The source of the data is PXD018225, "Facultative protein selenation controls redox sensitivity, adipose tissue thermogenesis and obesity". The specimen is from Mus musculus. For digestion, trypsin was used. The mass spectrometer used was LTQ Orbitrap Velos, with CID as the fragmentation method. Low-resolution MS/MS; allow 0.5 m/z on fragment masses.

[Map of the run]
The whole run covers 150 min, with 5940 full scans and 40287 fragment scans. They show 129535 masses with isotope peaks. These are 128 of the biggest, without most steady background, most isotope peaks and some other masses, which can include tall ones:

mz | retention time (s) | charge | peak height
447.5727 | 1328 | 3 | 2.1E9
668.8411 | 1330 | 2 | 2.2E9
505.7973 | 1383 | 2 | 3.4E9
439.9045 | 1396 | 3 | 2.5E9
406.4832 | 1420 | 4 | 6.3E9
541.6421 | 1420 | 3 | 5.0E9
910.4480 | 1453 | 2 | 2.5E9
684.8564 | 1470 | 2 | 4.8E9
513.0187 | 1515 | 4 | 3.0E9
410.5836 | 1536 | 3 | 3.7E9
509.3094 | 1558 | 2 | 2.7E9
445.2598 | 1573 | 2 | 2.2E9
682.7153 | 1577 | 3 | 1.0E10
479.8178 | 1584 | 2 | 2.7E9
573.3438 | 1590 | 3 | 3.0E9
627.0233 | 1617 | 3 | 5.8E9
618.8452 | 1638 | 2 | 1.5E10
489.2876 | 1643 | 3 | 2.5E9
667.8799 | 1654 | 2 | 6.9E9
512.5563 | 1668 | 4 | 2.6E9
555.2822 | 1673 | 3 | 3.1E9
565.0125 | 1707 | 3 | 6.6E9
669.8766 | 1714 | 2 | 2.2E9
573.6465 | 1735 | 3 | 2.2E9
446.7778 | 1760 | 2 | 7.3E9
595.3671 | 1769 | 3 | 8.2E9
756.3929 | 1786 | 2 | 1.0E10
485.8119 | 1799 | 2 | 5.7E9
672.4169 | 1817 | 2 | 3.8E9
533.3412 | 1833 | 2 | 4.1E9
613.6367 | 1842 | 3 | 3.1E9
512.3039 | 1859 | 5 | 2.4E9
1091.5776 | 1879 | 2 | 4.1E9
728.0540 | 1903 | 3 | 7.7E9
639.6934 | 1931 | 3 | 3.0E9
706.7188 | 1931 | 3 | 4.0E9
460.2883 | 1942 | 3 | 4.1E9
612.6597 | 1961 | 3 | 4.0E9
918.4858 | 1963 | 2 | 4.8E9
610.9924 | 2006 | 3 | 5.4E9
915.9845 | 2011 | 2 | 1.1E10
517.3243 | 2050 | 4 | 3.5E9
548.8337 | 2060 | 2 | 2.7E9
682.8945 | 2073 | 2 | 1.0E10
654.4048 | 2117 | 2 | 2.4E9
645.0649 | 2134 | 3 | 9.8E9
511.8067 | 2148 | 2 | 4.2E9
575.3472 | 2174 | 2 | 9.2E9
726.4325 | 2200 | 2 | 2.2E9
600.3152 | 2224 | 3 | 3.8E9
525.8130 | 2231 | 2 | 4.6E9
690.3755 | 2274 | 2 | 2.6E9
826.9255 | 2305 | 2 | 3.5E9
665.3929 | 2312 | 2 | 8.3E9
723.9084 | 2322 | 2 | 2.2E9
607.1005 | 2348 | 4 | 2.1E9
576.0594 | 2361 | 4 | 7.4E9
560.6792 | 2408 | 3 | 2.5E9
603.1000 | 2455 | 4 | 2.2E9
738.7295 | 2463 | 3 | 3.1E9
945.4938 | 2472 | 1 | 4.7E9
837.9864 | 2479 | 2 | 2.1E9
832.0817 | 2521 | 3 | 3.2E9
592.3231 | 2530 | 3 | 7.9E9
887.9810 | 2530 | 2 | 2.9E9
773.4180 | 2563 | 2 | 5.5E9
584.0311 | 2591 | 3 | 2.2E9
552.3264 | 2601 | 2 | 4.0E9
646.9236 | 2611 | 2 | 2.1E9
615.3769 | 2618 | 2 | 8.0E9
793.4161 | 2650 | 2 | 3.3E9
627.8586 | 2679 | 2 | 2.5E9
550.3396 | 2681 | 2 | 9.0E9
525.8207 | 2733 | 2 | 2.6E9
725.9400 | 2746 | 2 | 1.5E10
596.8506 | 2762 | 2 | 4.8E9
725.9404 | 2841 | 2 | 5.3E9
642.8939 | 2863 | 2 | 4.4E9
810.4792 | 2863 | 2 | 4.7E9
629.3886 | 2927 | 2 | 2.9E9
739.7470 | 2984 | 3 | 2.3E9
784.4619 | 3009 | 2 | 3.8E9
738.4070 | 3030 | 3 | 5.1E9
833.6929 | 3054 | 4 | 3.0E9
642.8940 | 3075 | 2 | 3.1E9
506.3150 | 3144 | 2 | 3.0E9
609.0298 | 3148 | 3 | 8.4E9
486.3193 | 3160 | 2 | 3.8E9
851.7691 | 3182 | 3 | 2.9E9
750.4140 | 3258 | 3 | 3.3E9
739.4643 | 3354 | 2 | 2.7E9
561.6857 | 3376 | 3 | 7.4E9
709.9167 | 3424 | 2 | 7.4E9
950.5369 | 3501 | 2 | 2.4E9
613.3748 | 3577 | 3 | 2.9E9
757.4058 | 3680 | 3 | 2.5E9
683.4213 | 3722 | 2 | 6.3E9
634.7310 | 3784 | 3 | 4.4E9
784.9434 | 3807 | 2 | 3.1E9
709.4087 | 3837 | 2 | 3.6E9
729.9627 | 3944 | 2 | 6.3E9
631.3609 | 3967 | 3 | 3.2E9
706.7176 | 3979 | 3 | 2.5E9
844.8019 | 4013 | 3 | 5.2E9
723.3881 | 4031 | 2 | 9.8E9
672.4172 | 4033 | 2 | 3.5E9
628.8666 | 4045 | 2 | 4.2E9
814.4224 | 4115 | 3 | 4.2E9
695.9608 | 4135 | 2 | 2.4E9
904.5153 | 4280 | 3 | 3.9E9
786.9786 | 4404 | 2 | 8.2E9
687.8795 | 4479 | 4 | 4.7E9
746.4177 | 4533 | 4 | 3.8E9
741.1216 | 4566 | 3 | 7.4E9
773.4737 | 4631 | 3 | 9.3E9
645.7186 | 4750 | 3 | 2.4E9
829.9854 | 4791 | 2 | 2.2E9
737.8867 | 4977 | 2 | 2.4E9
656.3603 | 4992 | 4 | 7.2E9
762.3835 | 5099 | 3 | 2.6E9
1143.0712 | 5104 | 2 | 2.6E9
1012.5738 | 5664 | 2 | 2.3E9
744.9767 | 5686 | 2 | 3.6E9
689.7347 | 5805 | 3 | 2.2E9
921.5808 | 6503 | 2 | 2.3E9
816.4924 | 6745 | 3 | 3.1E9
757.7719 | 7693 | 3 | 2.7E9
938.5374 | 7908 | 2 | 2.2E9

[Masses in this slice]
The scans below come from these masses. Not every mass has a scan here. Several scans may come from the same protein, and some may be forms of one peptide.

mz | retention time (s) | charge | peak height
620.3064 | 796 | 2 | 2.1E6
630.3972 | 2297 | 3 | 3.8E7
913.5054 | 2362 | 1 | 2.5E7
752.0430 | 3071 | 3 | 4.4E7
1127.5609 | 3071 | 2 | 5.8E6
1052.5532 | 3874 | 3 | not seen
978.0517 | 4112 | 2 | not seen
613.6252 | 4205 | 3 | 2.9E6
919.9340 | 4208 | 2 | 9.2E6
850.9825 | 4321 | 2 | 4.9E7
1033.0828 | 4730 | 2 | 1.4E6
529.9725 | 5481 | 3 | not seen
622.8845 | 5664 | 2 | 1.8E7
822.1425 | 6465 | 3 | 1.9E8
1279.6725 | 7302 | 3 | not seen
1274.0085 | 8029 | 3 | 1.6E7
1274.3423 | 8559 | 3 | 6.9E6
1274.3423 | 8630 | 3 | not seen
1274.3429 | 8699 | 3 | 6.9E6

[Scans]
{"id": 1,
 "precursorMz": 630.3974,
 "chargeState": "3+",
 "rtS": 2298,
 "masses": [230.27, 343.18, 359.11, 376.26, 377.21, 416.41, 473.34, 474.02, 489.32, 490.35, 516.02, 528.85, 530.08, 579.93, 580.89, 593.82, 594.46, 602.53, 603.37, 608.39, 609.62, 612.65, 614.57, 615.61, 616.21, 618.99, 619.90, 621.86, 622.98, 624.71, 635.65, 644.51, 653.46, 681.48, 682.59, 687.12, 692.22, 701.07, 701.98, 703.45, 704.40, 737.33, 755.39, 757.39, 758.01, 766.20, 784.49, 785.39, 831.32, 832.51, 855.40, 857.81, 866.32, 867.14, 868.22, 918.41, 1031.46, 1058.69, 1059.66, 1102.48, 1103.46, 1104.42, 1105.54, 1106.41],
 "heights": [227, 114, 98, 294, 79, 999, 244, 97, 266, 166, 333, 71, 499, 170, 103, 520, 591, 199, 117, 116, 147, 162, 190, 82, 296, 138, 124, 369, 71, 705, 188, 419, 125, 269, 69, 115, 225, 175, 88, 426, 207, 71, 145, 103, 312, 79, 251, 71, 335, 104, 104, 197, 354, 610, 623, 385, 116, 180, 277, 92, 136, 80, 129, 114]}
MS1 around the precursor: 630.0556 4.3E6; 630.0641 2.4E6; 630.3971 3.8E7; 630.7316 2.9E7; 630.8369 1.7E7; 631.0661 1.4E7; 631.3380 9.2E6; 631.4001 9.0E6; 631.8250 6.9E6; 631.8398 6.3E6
Rank 1: [TMT6plex]-EK[TMT6plex]DNIQTLLK[TMT6plex] (99%)
Source protein: Ankycorbin (Rai14, Q9EP71)
Identified fragments: y1 376.26 | y1 M+1 377.21 | y5++ or b3++ 416.41 | y2 489.32 | y7++ or b5++ 530.08 | b6++ 593.82 | y3 602.53 | parent-H2O+++ 624.71 | b7++ 644.51 | b8++ 701.07 | y4 703.45 | y4 M+1 704.40 | y9++ 766.20 | b3 or y5 831.32 | y7 or b5 1058.69

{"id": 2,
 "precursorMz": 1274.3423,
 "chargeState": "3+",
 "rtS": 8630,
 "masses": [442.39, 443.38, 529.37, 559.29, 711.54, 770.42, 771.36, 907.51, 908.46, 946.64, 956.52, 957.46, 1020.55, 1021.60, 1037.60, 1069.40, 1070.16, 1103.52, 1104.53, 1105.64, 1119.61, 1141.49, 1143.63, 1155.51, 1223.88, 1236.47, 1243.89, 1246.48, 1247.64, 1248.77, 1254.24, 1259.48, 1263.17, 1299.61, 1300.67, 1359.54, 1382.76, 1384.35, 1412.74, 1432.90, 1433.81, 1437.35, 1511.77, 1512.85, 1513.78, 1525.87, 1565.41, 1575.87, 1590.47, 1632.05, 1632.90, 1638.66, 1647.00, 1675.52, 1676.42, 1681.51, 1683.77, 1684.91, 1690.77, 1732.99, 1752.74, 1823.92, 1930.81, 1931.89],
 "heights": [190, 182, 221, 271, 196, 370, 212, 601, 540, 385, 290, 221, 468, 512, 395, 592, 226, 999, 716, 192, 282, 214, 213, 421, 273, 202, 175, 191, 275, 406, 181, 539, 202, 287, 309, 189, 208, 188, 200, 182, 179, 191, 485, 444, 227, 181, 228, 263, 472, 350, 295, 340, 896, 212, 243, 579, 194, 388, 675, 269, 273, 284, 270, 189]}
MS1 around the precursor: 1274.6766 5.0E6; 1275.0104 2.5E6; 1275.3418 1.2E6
Rank 1: [TMT6plex]-QLSPTEAFPVLVGDMDNSGSLNAQVIHQLSPGLR with an M+1 precursor (20%); or [TMT6plex]-QLSPTEAFPVLVGDMDN[Deamidated]SGSLNAQVIHQLSPGLR (20%); or [TMT6plex]-Q[Deamidated]LSPTEAFPVLVGDMDNSGSLNAQVIHQLSPGLR (15%); or [TMT6plex]-QLSPTEAFPVLVGDMDNSGSLN[Deamidated]AQVIHQLSPGLR (15%); or anything else (30%)
Source protein: Mitochondrial import receptor subunit TOM40 homolog (Tomm40, Q9QYA2), if the peptide is right
Identified fragments (top candidate): y4 442.39 | y5 529.37 | y7 770.42 | y7 M+1 771.36 | y8 907.51 | b7 956.52 | b7 M+1 957.46 | y9 1020.55 | y20++ 1069.40 | b8 1103.52 | b8 M+1 1104.53 | y10 1119.61 | y22++ 1155.51 | y11 1247.64 | b10 1299.61 | y12-H2O 1300.67 | y26++ 1359.54 | b11 1412.74 | y27++ or y13 1432.90 | b12 1511.77 | b12 M+1 1512.85 | b27++ 1525.87 | y31++ 1632.05 | y15 1632.90 | y32++ 1675.52 | b14 1683.77 | b33++ 1823.92

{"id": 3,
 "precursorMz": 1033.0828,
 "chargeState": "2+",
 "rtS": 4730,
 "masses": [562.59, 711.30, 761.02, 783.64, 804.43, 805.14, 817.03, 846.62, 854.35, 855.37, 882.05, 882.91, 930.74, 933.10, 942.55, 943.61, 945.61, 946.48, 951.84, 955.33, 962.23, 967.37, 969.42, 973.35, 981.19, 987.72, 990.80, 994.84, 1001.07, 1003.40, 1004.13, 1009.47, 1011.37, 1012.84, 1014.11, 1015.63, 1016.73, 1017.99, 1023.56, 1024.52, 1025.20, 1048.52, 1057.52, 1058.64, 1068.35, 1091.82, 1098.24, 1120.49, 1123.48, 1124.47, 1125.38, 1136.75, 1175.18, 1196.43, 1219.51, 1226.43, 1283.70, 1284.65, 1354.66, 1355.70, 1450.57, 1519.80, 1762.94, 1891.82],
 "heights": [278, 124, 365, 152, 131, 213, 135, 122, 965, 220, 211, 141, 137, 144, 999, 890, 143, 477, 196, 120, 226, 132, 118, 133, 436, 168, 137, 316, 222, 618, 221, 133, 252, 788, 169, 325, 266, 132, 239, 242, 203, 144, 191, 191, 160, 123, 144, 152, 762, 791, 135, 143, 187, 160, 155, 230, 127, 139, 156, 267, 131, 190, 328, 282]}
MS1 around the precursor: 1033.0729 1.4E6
Rank 1: [TMT6plex]-EVPRAPEDVILALEER (99%)
Source protein: RNA N(6)-adenosine-methyltransferase METTL16 (Mettl16, Q9CQG2)
Identified fragments: b4 711.30 | y14++ 804.43 | b13++ 817.03 | y15++ 854.35 | y8 942.55 | b15++ 946.48 | y9 1057.52 | b8 1123.48 | y11 1283.70 | y12 1354.66 | b12 1519.80

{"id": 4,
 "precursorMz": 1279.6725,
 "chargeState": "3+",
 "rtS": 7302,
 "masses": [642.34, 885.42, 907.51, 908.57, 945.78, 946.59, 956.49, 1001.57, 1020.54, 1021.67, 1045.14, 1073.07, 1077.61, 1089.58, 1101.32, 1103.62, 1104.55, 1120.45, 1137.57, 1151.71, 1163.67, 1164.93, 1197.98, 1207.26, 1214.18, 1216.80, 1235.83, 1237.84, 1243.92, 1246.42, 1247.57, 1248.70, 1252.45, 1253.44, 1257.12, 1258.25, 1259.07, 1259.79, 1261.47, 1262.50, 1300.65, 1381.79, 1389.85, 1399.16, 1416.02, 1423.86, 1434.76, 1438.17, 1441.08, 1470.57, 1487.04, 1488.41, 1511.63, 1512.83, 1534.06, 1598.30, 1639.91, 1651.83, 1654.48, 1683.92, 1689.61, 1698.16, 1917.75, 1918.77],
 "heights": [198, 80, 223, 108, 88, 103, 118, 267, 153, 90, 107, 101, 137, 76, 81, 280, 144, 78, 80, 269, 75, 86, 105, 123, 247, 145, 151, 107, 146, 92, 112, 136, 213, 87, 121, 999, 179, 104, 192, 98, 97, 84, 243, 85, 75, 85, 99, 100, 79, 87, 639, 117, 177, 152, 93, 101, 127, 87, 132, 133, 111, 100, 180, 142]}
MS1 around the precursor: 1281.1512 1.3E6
Rank 1: [TMT6plex]-QLSPTEAFPVLVGDM[Oxidation]DNSGSLNAQVIHQLSPGLR with an M+1 precursor (40%); or [TMT6plex]-QLSPTEAFPVLVGDM[Oxidation]DN[Deamidated]SGSLNAQVIHQLSPGLR (15%); or [TMT6plex]-QLSPTEAFPVLVGDM[Oxidation]DNSGSLN[Deamidated]AQVIHQLSPGLR (10%); or [TMT6plex]-QLSPTEAFPVLVGDM[Oxidation]DNSGSLNAQVIHQ[Deamidated]LSPGLR (10%); or anything else (25%)
Source protein: Mitochondrial import receptor subunit TOM40 homolog (Tomm40, Q9QYA2), if the peptide is right
Identified fragments (top candidate): y6 642.34 | b6 885.42 | y8 907.51 | y8 M+1 908.57 | b7 956.49 | y9 1020.54 | y9 M+1 1021.67 | b8 1103.62 | b8 M+1 1104.55 | y11 1247.57 | b22++ 1259.79 | y27++ 1441.08 | b27++ 1534.06 | b28++ 1598.30 | y31++ 1639.91 | b29++ 1654.48 | b14 1683.92 | b30++ 1698.16

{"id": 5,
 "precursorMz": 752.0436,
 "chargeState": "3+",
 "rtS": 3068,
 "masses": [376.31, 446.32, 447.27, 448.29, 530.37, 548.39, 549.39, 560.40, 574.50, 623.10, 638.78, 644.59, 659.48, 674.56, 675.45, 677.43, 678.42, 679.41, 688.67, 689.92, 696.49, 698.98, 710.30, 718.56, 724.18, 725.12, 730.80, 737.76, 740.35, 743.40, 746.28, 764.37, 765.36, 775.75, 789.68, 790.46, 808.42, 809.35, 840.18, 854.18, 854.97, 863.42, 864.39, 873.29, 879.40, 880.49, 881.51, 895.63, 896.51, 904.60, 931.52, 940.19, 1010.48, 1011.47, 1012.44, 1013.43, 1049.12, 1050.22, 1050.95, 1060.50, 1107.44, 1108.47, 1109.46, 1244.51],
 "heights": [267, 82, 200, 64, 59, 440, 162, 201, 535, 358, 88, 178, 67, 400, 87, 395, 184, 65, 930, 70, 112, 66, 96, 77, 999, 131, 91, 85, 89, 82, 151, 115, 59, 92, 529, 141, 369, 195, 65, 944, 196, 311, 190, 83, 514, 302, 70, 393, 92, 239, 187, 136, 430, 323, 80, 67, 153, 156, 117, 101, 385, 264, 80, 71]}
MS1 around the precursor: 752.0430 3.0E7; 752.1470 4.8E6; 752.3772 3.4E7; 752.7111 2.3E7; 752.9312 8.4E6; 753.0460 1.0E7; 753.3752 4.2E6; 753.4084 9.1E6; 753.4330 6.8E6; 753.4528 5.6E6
Rank 1: [TMT6plex]-GEYQGVFHC[Nethylmaleimide]AMETAK[TMT6plex] (99%)
Source protein: Mitochondrial dicarboxylate carrier (Slc25a10, Q9QZD8)
Identified fragments: y1 376.31 | y2 447.27 | y2 M+1 448.29 | y3-H2O 530.37 | y3 548.39 | y3 M+1 549.39 | b8++ 574.50 | y8++ 623.10 | y4-H2O 659.48 | y4 677.43 | y4 M+1 678.42 | b9++ 688.67 | y9++ 696.49 | b10++ 724.18 | b5 764.37 | b11++ 789.68 | y5 808.42 | y5 M+1 809.35 | b12++ 854.18 | b6 863.42 | b6 M+1 864.39 | y6 879.40 | y6 M+1 880.49 | b13++ 904.60 | b14++ 940.19 | b7 1010.48 | b7 M+1 1011.47 | y7 1107.44 | y7 M+1 1108.47 | y8 1244.51

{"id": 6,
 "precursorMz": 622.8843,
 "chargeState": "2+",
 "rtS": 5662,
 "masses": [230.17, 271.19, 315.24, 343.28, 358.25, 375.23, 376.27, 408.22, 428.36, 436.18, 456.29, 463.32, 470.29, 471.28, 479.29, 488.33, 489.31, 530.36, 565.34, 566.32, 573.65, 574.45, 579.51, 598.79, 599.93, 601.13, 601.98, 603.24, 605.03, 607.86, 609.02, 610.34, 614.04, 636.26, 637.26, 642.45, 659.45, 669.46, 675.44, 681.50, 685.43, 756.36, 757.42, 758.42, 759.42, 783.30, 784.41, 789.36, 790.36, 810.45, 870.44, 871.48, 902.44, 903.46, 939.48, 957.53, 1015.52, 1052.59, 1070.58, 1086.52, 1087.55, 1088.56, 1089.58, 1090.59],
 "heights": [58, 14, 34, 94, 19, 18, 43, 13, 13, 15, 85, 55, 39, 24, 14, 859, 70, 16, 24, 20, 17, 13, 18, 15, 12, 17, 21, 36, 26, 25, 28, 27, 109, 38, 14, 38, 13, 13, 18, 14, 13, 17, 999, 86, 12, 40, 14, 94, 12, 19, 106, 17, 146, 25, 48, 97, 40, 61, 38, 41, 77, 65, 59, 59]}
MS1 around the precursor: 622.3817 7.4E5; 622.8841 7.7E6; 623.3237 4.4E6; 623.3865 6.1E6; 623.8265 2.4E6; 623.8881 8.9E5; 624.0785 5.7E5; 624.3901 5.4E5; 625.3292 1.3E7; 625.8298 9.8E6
Rank 1: [TMT6plex]-LLWDISLR (99%)
Source protein: AP-5 complex subunit zeta-1 (Ap5z1, Q3U829)
Identified fragments: a1 315.24 | b1 343.28 | y3 375.23 | b2 456.29 | y4-H2O 470.29 | y4 488.33 | y4 M+1 489.31 | y5 603.24 | parent-H2O++ 614.04 | b3 642.45 | b4 757.42 | b4 M+1 758.42 | y6 789.36 | y6 M+1 790.36 | b5 870.44 | b5 M+1 871.48 | y7 902.44 | y7 M+1 903.46 | b6-H2O 939.48 | b6 957.53 | b7-H2O 1052.59 | b7 1070.58

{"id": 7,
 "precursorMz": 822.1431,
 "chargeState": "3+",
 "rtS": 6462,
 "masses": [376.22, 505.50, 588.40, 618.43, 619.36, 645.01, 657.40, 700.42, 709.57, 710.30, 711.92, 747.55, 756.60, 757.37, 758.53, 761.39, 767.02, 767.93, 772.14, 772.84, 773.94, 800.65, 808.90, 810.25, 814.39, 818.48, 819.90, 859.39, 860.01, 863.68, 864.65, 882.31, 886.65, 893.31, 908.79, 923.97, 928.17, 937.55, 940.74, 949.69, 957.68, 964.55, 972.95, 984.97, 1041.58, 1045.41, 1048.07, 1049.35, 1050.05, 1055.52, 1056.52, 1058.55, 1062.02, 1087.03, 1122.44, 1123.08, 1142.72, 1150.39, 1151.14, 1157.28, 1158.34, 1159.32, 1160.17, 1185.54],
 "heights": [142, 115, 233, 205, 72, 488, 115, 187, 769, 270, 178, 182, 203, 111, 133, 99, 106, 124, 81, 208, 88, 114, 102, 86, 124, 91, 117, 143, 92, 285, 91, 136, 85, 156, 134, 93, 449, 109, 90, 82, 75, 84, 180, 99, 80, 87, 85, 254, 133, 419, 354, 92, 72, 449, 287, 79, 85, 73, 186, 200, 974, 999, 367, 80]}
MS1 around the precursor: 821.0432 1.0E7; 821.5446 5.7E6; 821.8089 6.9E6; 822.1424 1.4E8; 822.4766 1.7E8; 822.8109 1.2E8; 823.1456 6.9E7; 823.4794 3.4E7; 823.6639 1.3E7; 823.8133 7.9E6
Rank 1: [TMT6plex]-LLQYK[TMT6plex]SPAENIDNSGK[TMT6plex] (40%); or anything else (60%)
Source protein: Ankycorbin (Rai14, Q9EP71), if the peptide is right
Identified fragments: y1 376.22 | b7++ 645.01 | b4 747.55 | y12++ 859.39 | b13++ 972.95 | b15++ 1045.41 | y15++ 1062.02

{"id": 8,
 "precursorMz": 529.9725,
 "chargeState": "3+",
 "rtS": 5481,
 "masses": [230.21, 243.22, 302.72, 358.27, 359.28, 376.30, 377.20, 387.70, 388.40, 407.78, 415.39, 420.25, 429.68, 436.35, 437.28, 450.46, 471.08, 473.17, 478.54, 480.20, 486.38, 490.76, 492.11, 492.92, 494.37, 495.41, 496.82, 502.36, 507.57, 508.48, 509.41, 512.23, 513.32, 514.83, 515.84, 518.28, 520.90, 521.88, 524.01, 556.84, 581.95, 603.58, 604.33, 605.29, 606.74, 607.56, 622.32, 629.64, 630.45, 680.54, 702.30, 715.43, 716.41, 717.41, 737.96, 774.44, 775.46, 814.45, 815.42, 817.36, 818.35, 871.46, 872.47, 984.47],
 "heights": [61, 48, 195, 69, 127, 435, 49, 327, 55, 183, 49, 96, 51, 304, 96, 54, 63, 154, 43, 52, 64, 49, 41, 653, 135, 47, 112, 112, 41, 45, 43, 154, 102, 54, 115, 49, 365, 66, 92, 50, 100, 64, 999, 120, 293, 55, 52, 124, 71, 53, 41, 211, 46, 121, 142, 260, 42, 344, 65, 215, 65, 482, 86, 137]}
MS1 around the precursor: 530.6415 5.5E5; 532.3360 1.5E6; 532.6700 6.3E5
Rank 1: [TMT6plex]-LGEWVGLC[Nethylmaleimide]K[TMT6plex] (99%)
Source protein: Small ribosomal subunit protein eS12 (Rps12, P63323)
Identified fragments: y2++ 302.72 | y1-NH3 or y3++ 359.28 | y1 376.30 | y1 M+1 377.20 | y4++ 387.70 | b5++ 407.78 | b6++ 436.35 | b7++ 492.92 | parent-H2O+++ 524.01 | y2 604.33 | y2 M+1 605.29 | b8++ 606.74 | b4 715.43 | b4 M+1 716.41 | y3 717.41 | y4 774.44 | y4 M+1 775.46 | b5 814.45 | b5 M+1 815.42 | b6 871.46 | b6 M+1 872.47 | b7 984.47

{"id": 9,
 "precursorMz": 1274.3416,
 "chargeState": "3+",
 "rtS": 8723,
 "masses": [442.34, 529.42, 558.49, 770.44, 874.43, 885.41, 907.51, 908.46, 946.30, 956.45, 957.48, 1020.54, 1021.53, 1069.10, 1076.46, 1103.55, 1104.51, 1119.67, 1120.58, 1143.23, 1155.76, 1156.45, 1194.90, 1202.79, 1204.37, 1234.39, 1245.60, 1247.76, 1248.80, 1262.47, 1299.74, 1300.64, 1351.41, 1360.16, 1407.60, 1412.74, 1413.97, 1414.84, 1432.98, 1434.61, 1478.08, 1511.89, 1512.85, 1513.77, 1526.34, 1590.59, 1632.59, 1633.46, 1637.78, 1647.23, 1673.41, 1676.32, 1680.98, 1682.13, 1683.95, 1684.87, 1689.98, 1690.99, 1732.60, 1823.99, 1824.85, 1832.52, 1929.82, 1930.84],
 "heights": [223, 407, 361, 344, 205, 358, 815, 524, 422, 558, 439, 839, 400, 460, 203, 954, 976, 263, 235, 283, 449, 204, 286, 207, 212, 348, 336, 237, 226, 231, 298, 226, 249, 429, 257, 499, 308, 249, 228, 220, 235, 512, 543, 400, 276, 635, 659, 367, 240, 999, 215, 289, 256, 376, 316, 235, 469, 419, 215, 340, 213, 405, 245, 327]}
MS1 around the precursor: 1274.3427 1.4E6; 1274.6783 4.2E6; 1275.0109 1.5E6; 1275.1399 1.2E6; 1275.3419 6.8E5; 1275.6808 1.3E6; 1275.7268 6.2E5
Rank 1: [TMT6plex]-QLSPTEAFPVLVGDMDNSGSLNAQVIHQLSPGLR with an M+1 precursor (60%); or [TMT6plex]-QLSPTEAFPVLVGDMDN[Deamidated]SGSLNAQVIHQLSPGLR (10%); or [TMT6plex]-QLSPTEAFPVLVGDMDNSGSLN[Deamidated]AQVIHQLSPGLR (5%); or anything else (25%)
Source protein: Mitochondrial import receptor subunit TOM40 homolog (Tomm40, Q9QYA2), if the peptide is right
Identified fragments (top candidate): y4 442.34 | y5 529.42 | y7 770.44 | y25+++ 874.43 | b6 885.41 | y8 907.51 | y8 M+1 908.46 | y18++ 946.30 | b7 956.45 | y9 1020.54 | y9 M+1 1021.53 | y20++ 1069.10 | b8 1103.55 | y10 1119.67 | y10 M+1 1120.58 | b21++ 1194.90 | y23++ 1204.37 | y11 1247.76 | y11 M+1 1248.80 | b10 1299.74 | b10 M+1 1300.64 | b24++ 1351.41 | b11 1412.74 | y27++ 1432.98 | b12 1511.89 | b12 M+1 1512.85 | b29-NH3++ or b29-H2O++ 1637.78 | b30-H2O++ 1680.98 | b14 1683.95 | b14 M+1 1684.87 | y16 or b30++ 1689.98 | b16 1929.82 | b16 M+1 1930.84

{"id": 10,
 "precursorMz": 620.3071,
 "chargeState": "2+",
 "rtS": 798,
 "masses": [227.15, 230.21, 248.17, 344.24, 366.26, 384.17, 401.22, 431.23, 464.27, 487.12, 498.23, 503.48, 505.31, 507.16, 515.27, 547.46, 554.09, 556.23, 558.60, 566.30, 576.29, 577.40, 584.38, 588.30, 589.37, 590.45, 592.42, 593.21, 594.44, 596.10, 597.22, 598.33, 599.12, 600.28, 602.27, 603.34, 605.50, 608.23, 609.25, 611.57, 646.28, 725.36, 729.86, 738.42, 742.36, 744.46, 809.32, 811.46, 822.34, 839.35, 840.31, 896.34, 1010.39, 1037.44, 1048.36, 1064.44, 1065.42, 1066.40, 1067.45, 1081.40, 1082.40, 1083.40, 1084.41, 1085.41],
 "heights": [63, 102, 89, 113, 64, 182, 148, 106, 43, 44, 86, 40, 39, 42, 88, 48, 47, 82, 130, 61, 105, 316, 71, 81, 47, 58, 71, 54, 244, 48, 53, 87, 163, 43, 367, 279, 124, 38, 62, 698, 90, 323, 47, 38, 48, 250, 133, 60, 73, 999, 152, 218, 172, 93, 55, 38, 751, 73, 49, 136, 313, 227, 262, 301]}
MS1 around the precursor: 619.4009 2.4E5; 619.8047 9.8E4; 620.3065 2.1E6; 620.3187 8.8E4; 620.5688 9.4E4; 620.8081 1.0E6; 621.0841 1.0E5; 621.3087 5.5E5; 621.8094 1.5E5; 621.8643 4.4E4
Rank 1: [TMT6plex]-NSYMNPER (99%)
Source protein: Neprilysin (Mme, Q61391)
Identified fragments: b1 344.24 | y3-NH3 384.17 | y3 401.22 | b2 431.23 | y4-NH3 498.23 | y4 515.27 | a3 566.30 | b3-H2O 576.29 | b3 594.44 | parent-H2O++ 611.57 | y5 646.28 | b4 725.36 | y6 809.32 | a5 811.46 | b5-NH3 822.34 | b5 839.35 | b5 M+1 840.31 | y7 896.34 | a7 1037.44 | b7-NH3 1048.36 | b7 1065.42 | b7 M+1 1066.40

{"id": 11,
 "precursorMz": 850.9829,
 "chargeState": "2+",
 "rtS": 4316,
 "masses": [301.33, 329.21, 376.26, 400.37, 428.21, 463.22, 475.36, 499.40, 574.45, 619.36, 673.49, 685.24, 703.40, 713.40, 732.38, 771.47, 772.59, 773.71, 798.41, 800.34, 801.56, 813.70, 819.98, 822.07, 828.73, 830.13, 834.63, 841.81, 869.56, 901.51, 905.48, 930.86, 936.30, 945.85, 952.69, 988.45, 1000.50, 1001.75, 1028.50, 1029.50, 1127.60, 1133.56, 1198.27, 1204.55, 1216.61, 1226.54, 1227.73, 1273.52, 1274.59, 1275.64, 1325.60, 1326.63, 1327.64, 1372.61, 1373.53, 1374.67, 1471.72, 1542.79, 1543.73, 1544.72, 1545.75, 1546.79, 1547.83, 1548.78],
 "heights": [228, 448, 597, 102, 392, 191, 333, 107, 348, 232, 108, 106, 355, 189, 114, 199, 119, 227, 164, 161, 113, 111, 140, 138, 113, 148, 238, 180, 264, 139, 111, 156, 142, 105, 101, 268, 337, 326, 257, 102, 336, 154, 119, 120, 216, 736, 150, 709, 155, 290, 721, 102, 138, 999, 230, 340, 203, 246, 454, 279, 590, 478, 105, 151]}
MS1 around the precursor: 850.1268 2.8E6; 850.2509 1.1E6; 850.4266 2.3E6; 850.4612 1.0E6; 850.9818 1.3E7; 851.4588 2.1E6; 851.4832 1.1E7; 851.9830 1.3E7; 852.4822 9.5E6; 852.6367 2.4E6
Rank 1: [TMT6plex]-VVGC[Nethylmaleimide]SC[Nethylmaleimide]VVVK[TMT6plex] (99%)
Source protein: Small ribosomal subunit protein eS12 (Rps12, P63323)
Identified fragments: a1 301.33 | b1 329.21 | y1 376.26 | a2 400.37 | b2 428.21 | y2 475.36 | y3 574.45 | y4 673.49 | a4 685.24 | b4 713.40 | b5 800.34 | parent-H2O++ 841.81 | y5 901.51 | y6 988.45 | b6 1028.50 | b6 M+1 1029.50 | b7 1127.60 | y7 1216.61 | b8 1226.54 | b8 M+1 1227.73 | y8 1273.52 | y8 M+1 1274.59 | b9 1325.60 | b9 M+1 1326.63 | y9 1372.61 | y9 M+1 1373.53

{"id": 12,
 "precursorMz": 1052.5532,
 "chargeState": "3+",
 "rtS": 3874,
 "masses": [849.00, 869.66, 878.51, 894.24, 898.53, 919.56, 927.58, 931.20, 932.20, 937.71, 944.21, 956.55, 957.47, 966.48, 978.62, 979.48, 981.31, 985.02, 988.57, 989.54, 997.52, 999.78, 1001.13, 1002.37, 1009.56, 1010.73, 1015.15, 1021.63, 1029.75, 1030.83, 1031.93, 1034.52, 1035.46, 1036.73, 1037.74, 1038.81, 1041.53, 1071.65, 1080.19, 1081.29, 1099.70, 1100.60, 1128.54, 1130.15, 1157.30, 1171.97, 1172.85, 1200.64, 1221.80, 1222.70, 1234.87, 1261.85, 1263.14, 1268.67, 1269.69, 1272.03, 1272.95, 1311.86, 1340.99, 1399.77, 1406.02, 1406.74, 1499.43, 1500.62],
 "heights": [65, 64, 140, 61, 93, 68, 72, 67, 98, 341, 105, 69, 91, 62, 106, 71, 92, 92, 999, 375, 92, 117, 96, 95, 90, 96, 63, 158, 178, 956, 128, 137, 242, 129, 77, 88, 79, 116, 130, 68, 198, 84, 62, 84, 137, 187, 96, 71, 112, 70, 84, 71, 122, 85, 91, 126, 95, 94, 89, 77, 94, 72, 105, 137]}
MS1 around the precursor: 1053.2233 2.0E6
Rank 1: FQVTHTVALGTIGESNYHFGVTYVGTK[TMT6plex] (99%)
Source protein: Mitochondrial import receptor subunit TOM40 homolog (Tomm40, Q9QYA2)
Identified fragments: b18++ or y7-H2O 978.62 | b9 997.52 | y16++ 1001.13 | y18++ 1080.19 | b21++ 1130.15 | y9 1200.64 | y21++ 1221.80 | b12 1268.67 | y22++ 1272.03 | b24++ 1311.86 | y23++ 1340.99 | y11 1500.62

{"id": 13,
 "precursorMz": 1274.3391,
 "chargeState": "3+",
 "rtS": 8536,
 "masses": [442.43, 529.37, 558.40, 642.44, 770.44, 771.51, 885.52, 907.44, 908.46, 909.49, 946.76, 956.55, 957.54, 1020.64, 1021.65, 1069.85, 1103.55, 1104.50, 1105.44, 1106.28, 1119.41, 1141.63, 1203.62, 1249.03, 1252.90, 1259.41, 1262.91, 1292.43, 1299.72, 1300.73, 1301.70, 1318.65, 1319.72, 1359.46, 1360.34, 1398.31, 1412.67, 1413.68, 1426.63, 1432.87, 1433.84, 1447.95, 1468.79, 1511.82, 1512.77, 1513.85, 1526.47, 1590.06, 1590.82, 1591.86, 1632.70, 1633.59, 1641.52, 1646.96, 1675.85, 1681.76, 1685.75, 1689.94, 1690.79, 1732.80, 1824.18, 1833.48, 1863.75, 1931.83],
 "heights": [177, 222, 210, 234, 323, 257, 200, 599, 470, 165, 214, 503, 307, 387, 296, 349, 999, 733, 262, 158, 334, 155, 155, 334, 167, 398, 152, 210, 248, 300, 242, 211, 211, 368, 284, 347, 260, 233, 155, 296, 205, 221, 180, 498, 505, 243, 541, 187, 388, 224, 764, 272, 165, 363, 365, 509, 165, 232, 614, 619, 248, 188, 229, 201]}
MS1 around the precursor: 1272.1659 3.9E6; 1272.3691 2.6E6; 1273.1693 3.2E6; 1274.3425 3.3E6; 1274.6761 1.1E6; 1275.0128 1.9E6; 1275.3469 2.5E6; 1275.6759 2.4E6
Rank 1: [TMT6plex]-QLSPTEAFPVLVGDMDNSGSLN[Deamidated]AQVIHQLSPGLR (55%); or [TMT6plex]-QLSPTEAFPVLVGDMDN[Deamidated]SGSLNAQVIHQLSPGLR (20%); or [TMT6plex]-QLSPTEAFPVLVGDMDNSGSLNAQ[Deamidated]VIHQLSPGLR (15%)
The site of the modification is ambiguous.
Source protein: Mitochondrial import receptor subunit TOM40 homolog (Tomm40, Q9QYA2)
Identified fragments (top candidate): y5 529.37 | b3 558.40 | y6 642.44 | y7 770.44 | b6 885.52 | y8 907.44 | y18++ 946.76 | b7 956.55 | b7 M+1 957.54 | y9 1020.64 | y9 M+1 1021.65 | y20++ 1069.85 | b8 1103.55 | b8 M+1 1104.50 | b10 1299.72 | y12-H2O 1300.73 | y12 1318.65 | y12 M+1 1319.72 | y26++ 1359.46 | b11 1412.67 | b11 M+1 1413.68 | y28++ 1468.79 | b12 1511.82 | b12 M+1 1512.77 | b27++ 1526.47 | b28++ 1590.06 | y31++ 1632.70 | b29++ 1646.96 | y32++ 1675.85 | y16 1690.79 | y33++ 1732.80 | b33++ 1824.18

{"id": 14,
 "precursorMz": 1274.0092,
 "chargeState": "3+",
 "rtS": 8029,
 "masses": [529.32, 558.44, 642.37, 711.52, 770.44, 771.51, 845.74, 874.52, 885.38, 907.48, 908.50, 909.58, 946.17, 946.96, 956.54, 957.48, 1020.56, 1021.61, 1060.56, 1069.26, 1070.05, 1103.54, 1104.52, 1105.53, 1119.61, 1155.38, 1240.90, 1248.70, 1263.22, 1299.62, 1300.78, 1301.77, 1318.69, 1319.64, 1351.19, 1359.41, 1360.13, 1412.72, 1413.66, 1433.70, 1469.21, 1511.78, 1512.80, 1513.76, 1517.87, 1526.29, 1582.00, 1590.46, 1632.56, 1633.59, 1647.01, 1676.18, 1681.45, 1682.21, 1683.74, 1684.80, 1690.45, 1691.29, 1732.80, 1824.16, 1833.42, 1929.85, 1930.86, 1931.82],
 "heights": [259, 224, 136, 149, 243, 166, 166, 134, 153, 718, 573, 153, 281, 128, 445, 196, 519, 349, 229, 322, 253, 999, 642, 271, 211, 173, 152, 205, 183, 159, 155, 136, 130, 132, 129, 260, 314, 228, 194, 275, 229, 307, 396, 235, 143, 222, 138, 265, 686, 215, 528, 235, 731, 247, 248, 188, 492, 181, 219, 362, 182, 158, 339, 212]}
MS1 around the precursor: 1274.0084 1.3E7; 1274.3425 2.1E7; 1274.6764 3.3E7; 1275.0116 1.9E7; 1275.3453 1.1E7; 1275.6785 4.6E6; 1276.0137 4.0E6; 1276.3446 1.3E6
Rank 1: [TMT6plex]-QLSPTEAFPVLVGDMDNSGSLNAQVIHQLSPGLR (99%)
Source protein: Mitochondrial import receptor subunit TOM40 homolog (Tomm40, Q9QYA2)
Identified fragments: y5 529.32 | b3 558.44 | y6 642.37 | y7 770.44 | b6 885.38 | y8 907.48 | y18++ 946.17 | b7 956.54 | b7 M+1 957.48 | y9 1020.56 | y9 M+1 1021.61 | y20++ 1069.26 | b8 1103.54 | b8 M+1 1104.52 | y10 1119.61 | y22++ or y33+++ 1155.38 | b10 1299.62 | b10 M+1 1300.78 | y12 1318.69 | y12 M+1 1319.64 | b24++ 1351.19 | y26++ 1359.41 | b11 1412.72 | b11 M+1 1413.66 | b12 1511.78 | b14 1683.74 | b14 M+1 1684.80 | b16 1929.85

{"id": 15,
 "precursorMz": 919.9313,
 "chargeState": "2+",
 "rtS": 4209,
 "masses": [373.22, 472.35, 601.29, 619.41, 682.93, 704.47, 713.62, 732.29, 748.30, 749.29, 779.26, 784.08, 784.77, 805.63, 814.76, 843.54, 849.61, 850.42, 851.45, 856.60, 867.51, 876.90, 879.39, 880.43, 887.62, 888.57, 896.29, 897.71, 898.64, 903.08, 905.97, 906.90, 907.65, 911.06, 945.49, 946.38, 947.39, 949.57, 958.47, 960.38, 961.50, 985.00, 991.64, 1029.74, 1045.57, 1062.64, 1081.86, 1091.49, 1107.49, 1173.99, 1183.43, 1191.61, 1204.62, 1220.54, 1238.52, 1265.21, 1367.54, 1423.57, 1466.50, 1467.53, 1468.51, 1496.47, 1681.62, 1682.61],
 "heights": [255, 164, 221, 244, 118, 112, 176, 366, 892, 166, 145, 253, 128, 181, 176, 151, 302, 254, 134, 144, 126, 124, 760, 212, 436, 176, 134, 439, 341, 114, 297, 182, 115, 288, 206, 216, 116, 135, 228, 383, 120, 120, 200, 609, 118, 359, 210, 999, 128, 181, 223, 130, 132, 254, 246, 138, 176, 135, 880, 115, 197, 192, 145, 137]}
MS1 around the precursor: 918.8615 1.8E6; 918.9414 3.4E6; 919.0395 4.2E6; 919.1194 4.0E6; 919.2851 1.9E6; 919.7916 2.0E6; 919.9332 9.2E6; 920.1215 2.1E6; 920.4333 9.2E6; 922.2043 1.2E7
Rank 1: [TMT6plex]-LEEMFPDEMDTPR (99%)
Source protein: Pre-rRNA-processing protein TSR1 homolog (Tsr1, Q5SWD9)
Identified fragments: y3 373.22 | b2 472.35 | b3 601.29 | b4 732.29 | y6 748.30 | y6 M+1 749.29 | b5 879.39 | b5 M+1 880.43 | parent-H2O++ 911.06 | b6-H2O 958.47 | y8 960.38 | y8 M+1 961.50 | b7 1091.49 | y9 1107.49 | b8 1220.54 | y10 1238.52 | y11 1367.54 | b10 1466.50 | b10 M+1 1467.53 | y12 1496.47

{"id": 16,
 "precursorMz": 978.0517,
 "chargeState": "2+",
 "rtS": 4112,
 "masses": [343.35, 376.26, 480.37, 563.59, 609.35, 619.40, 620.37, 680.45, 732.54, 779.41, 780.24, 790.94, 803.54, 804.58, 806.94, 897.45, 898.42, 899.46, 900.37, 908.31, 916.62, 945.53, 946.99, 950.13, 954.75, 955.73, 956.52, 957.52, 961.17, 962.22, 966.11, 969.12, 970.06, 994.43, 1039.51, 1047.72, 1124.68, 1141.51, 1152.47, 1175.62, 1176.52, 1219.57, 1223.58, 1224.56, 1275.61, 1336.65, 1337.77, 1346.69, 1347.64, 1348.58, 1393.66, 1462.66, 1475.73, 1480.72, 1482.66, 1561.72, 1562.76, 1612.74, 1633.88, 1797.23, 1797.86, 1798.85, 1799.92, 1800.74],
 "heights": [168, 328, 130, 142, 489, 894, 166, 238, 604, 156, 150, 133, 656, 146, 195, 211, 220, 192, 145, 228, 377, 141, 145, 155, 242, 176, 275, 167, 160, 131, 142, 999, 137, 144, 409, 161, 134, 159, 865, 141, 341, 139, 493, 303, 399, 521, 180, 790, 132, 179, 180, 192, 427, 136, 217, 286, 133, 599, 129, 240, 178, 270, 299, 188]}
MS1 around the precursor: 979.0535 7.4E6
Rank 1: [TMT6plex]-IHEAC[Nethylmaleimide]MLALGSVK[TMT6plex] (99%)
Source protein: Importin-9 (Ipo9, Q91YE6)
Identified fragments: b1 343.35 | y1 376.26 | b2 480.37 | b3 609.35 | y4 619.40 | y4 M+1 620.37 | b4 680.45 | y5 732.54 | y6 803.54 | y6 M+1 804.58 | y12++ 806.94 | b5 908.31 | y7 916.62 | parent-H2O++ 969.12 | b6 1039.51 | y8 1047.72 | b7 1152.47 | b8 1223.58 | b8 M+1 1224.56 | y9 1275.61 | b9 1336.65 | b9 M+1 1337.77 | y10 1346.69 | y10 M+1 1347.64 | b10 1393.66 | b11-H2O 1462.66 | y11 1475.73 | b11 1480.72 | b12-H2O 1561.72 | b12-H2O M+1 1562.76 | y12 1612.74

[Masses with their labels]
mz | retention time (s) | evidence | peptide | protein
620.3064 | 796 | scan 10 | [TMT6plex]-NSYMNPER | Mme
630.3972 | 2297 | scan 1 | [TMT6plex]-EK[TMT6plex]DNIQTLLK[TMT6plex] | Rai14
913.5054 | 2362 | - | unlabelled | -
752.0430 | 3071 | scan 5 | [TMT6plex]-GEYQGVFHC[Nethylmaleimide]AMETAK[TMT6plex] | Slc25a10
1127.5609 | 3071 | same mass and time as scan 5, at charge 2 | [TMT6plex]-GEYQGVFHC[Nethylmaleimide]AMETAK[TMT6plex] | Slc25a10
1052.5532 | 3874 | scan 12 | FQVTHTVALGTIGESNYHFGVTYVGTK[TMT6plex] | Tomm40
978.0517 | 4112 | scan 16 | [TMT6plex]-IHEAC[Nethylmaleimide]MLALGSVK[TMT6plex] | Ipo9
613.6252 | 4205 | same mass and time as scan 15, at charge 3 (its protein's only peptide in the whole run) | [TMT6plex]-LEEMFPDEMDTPR | Tsr1 (rests on one peptide)
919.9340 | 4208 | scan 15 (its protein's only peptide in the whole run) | [TMT6plex]-LEEMFPDEMDTPR | Tsr1 (rests on one peptide)
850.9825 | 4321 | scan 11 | [TMT6plex]-VVGC[Nethylmaleimide]SC[Nethylmaleimide]VVVK[TMT6plex] | Rps12
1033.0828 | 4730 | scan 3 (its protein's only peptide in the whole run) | [TMT6plex]-EVPRAPEDVILALEER | Mettl16 (rests on one peptide)
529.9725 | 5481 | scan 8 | [TMT6plex]-LGEWVGLC[Nethylmaleimide]K[TMT6plex] | Rps12
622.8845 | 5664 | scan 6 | [TMT6plex]-LLWDISLR | Ap5z1
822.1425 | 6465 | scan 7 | [TMT6plex]-LLQYK[TMT6plex]SPAENIDNSGK[TMT6plex] (only a guess) | Rai14, if the peptide is right
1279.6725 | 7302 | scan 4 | [TMT6plex]-QLSPTEAFPVLVGDM[Oxidation]DNSGSLNAQVIHQLSPGLR with an M+1 precursor (only a guess) | Tomm40, if the peptide is right
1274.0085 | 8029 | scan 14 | [TMT6plex]-QLSPTEAFPVLVGDMDNSGSLNAQVIHQLSPGLR | Tomm40
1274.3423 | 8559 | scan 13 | [TMT6plex]-QLSPTEAFPVLVGDMDNSGSLN[Deamidated]AQVIHQLSPGLR (site uncertain) | Tomm40
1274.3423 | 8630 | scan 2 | [TMT6plex]-QLSPTEAFPVLVGDMDNSGSLNAQVIHQLSPGLR with an M+1 precursor (only a guess) | Tomm40, if the peptide is right
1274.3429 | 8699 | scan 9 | [TMT6plex]-QLSPTEAFPVLVGDMDNSGSLNAQVIHQLSPGLR with an M+1 precursor (uncertain) | Tomm40, if the peptide is right

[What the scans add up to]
- Scans 8 and 11: 2 peptides of Small ribosomal subunit protein eS12 (Rps12, P63323). These scans cover residues 85-93 and 103-112 of its 132 residues.
- Scans 12, 13 and 14: 2 peptides of Mitochondrial import receptor subunit TOM40 homolog (Tomm40, Q9QYA2). These scans cover residues 113-173 of its 361 residues. Scans 2, 4 and 9 may belong here too.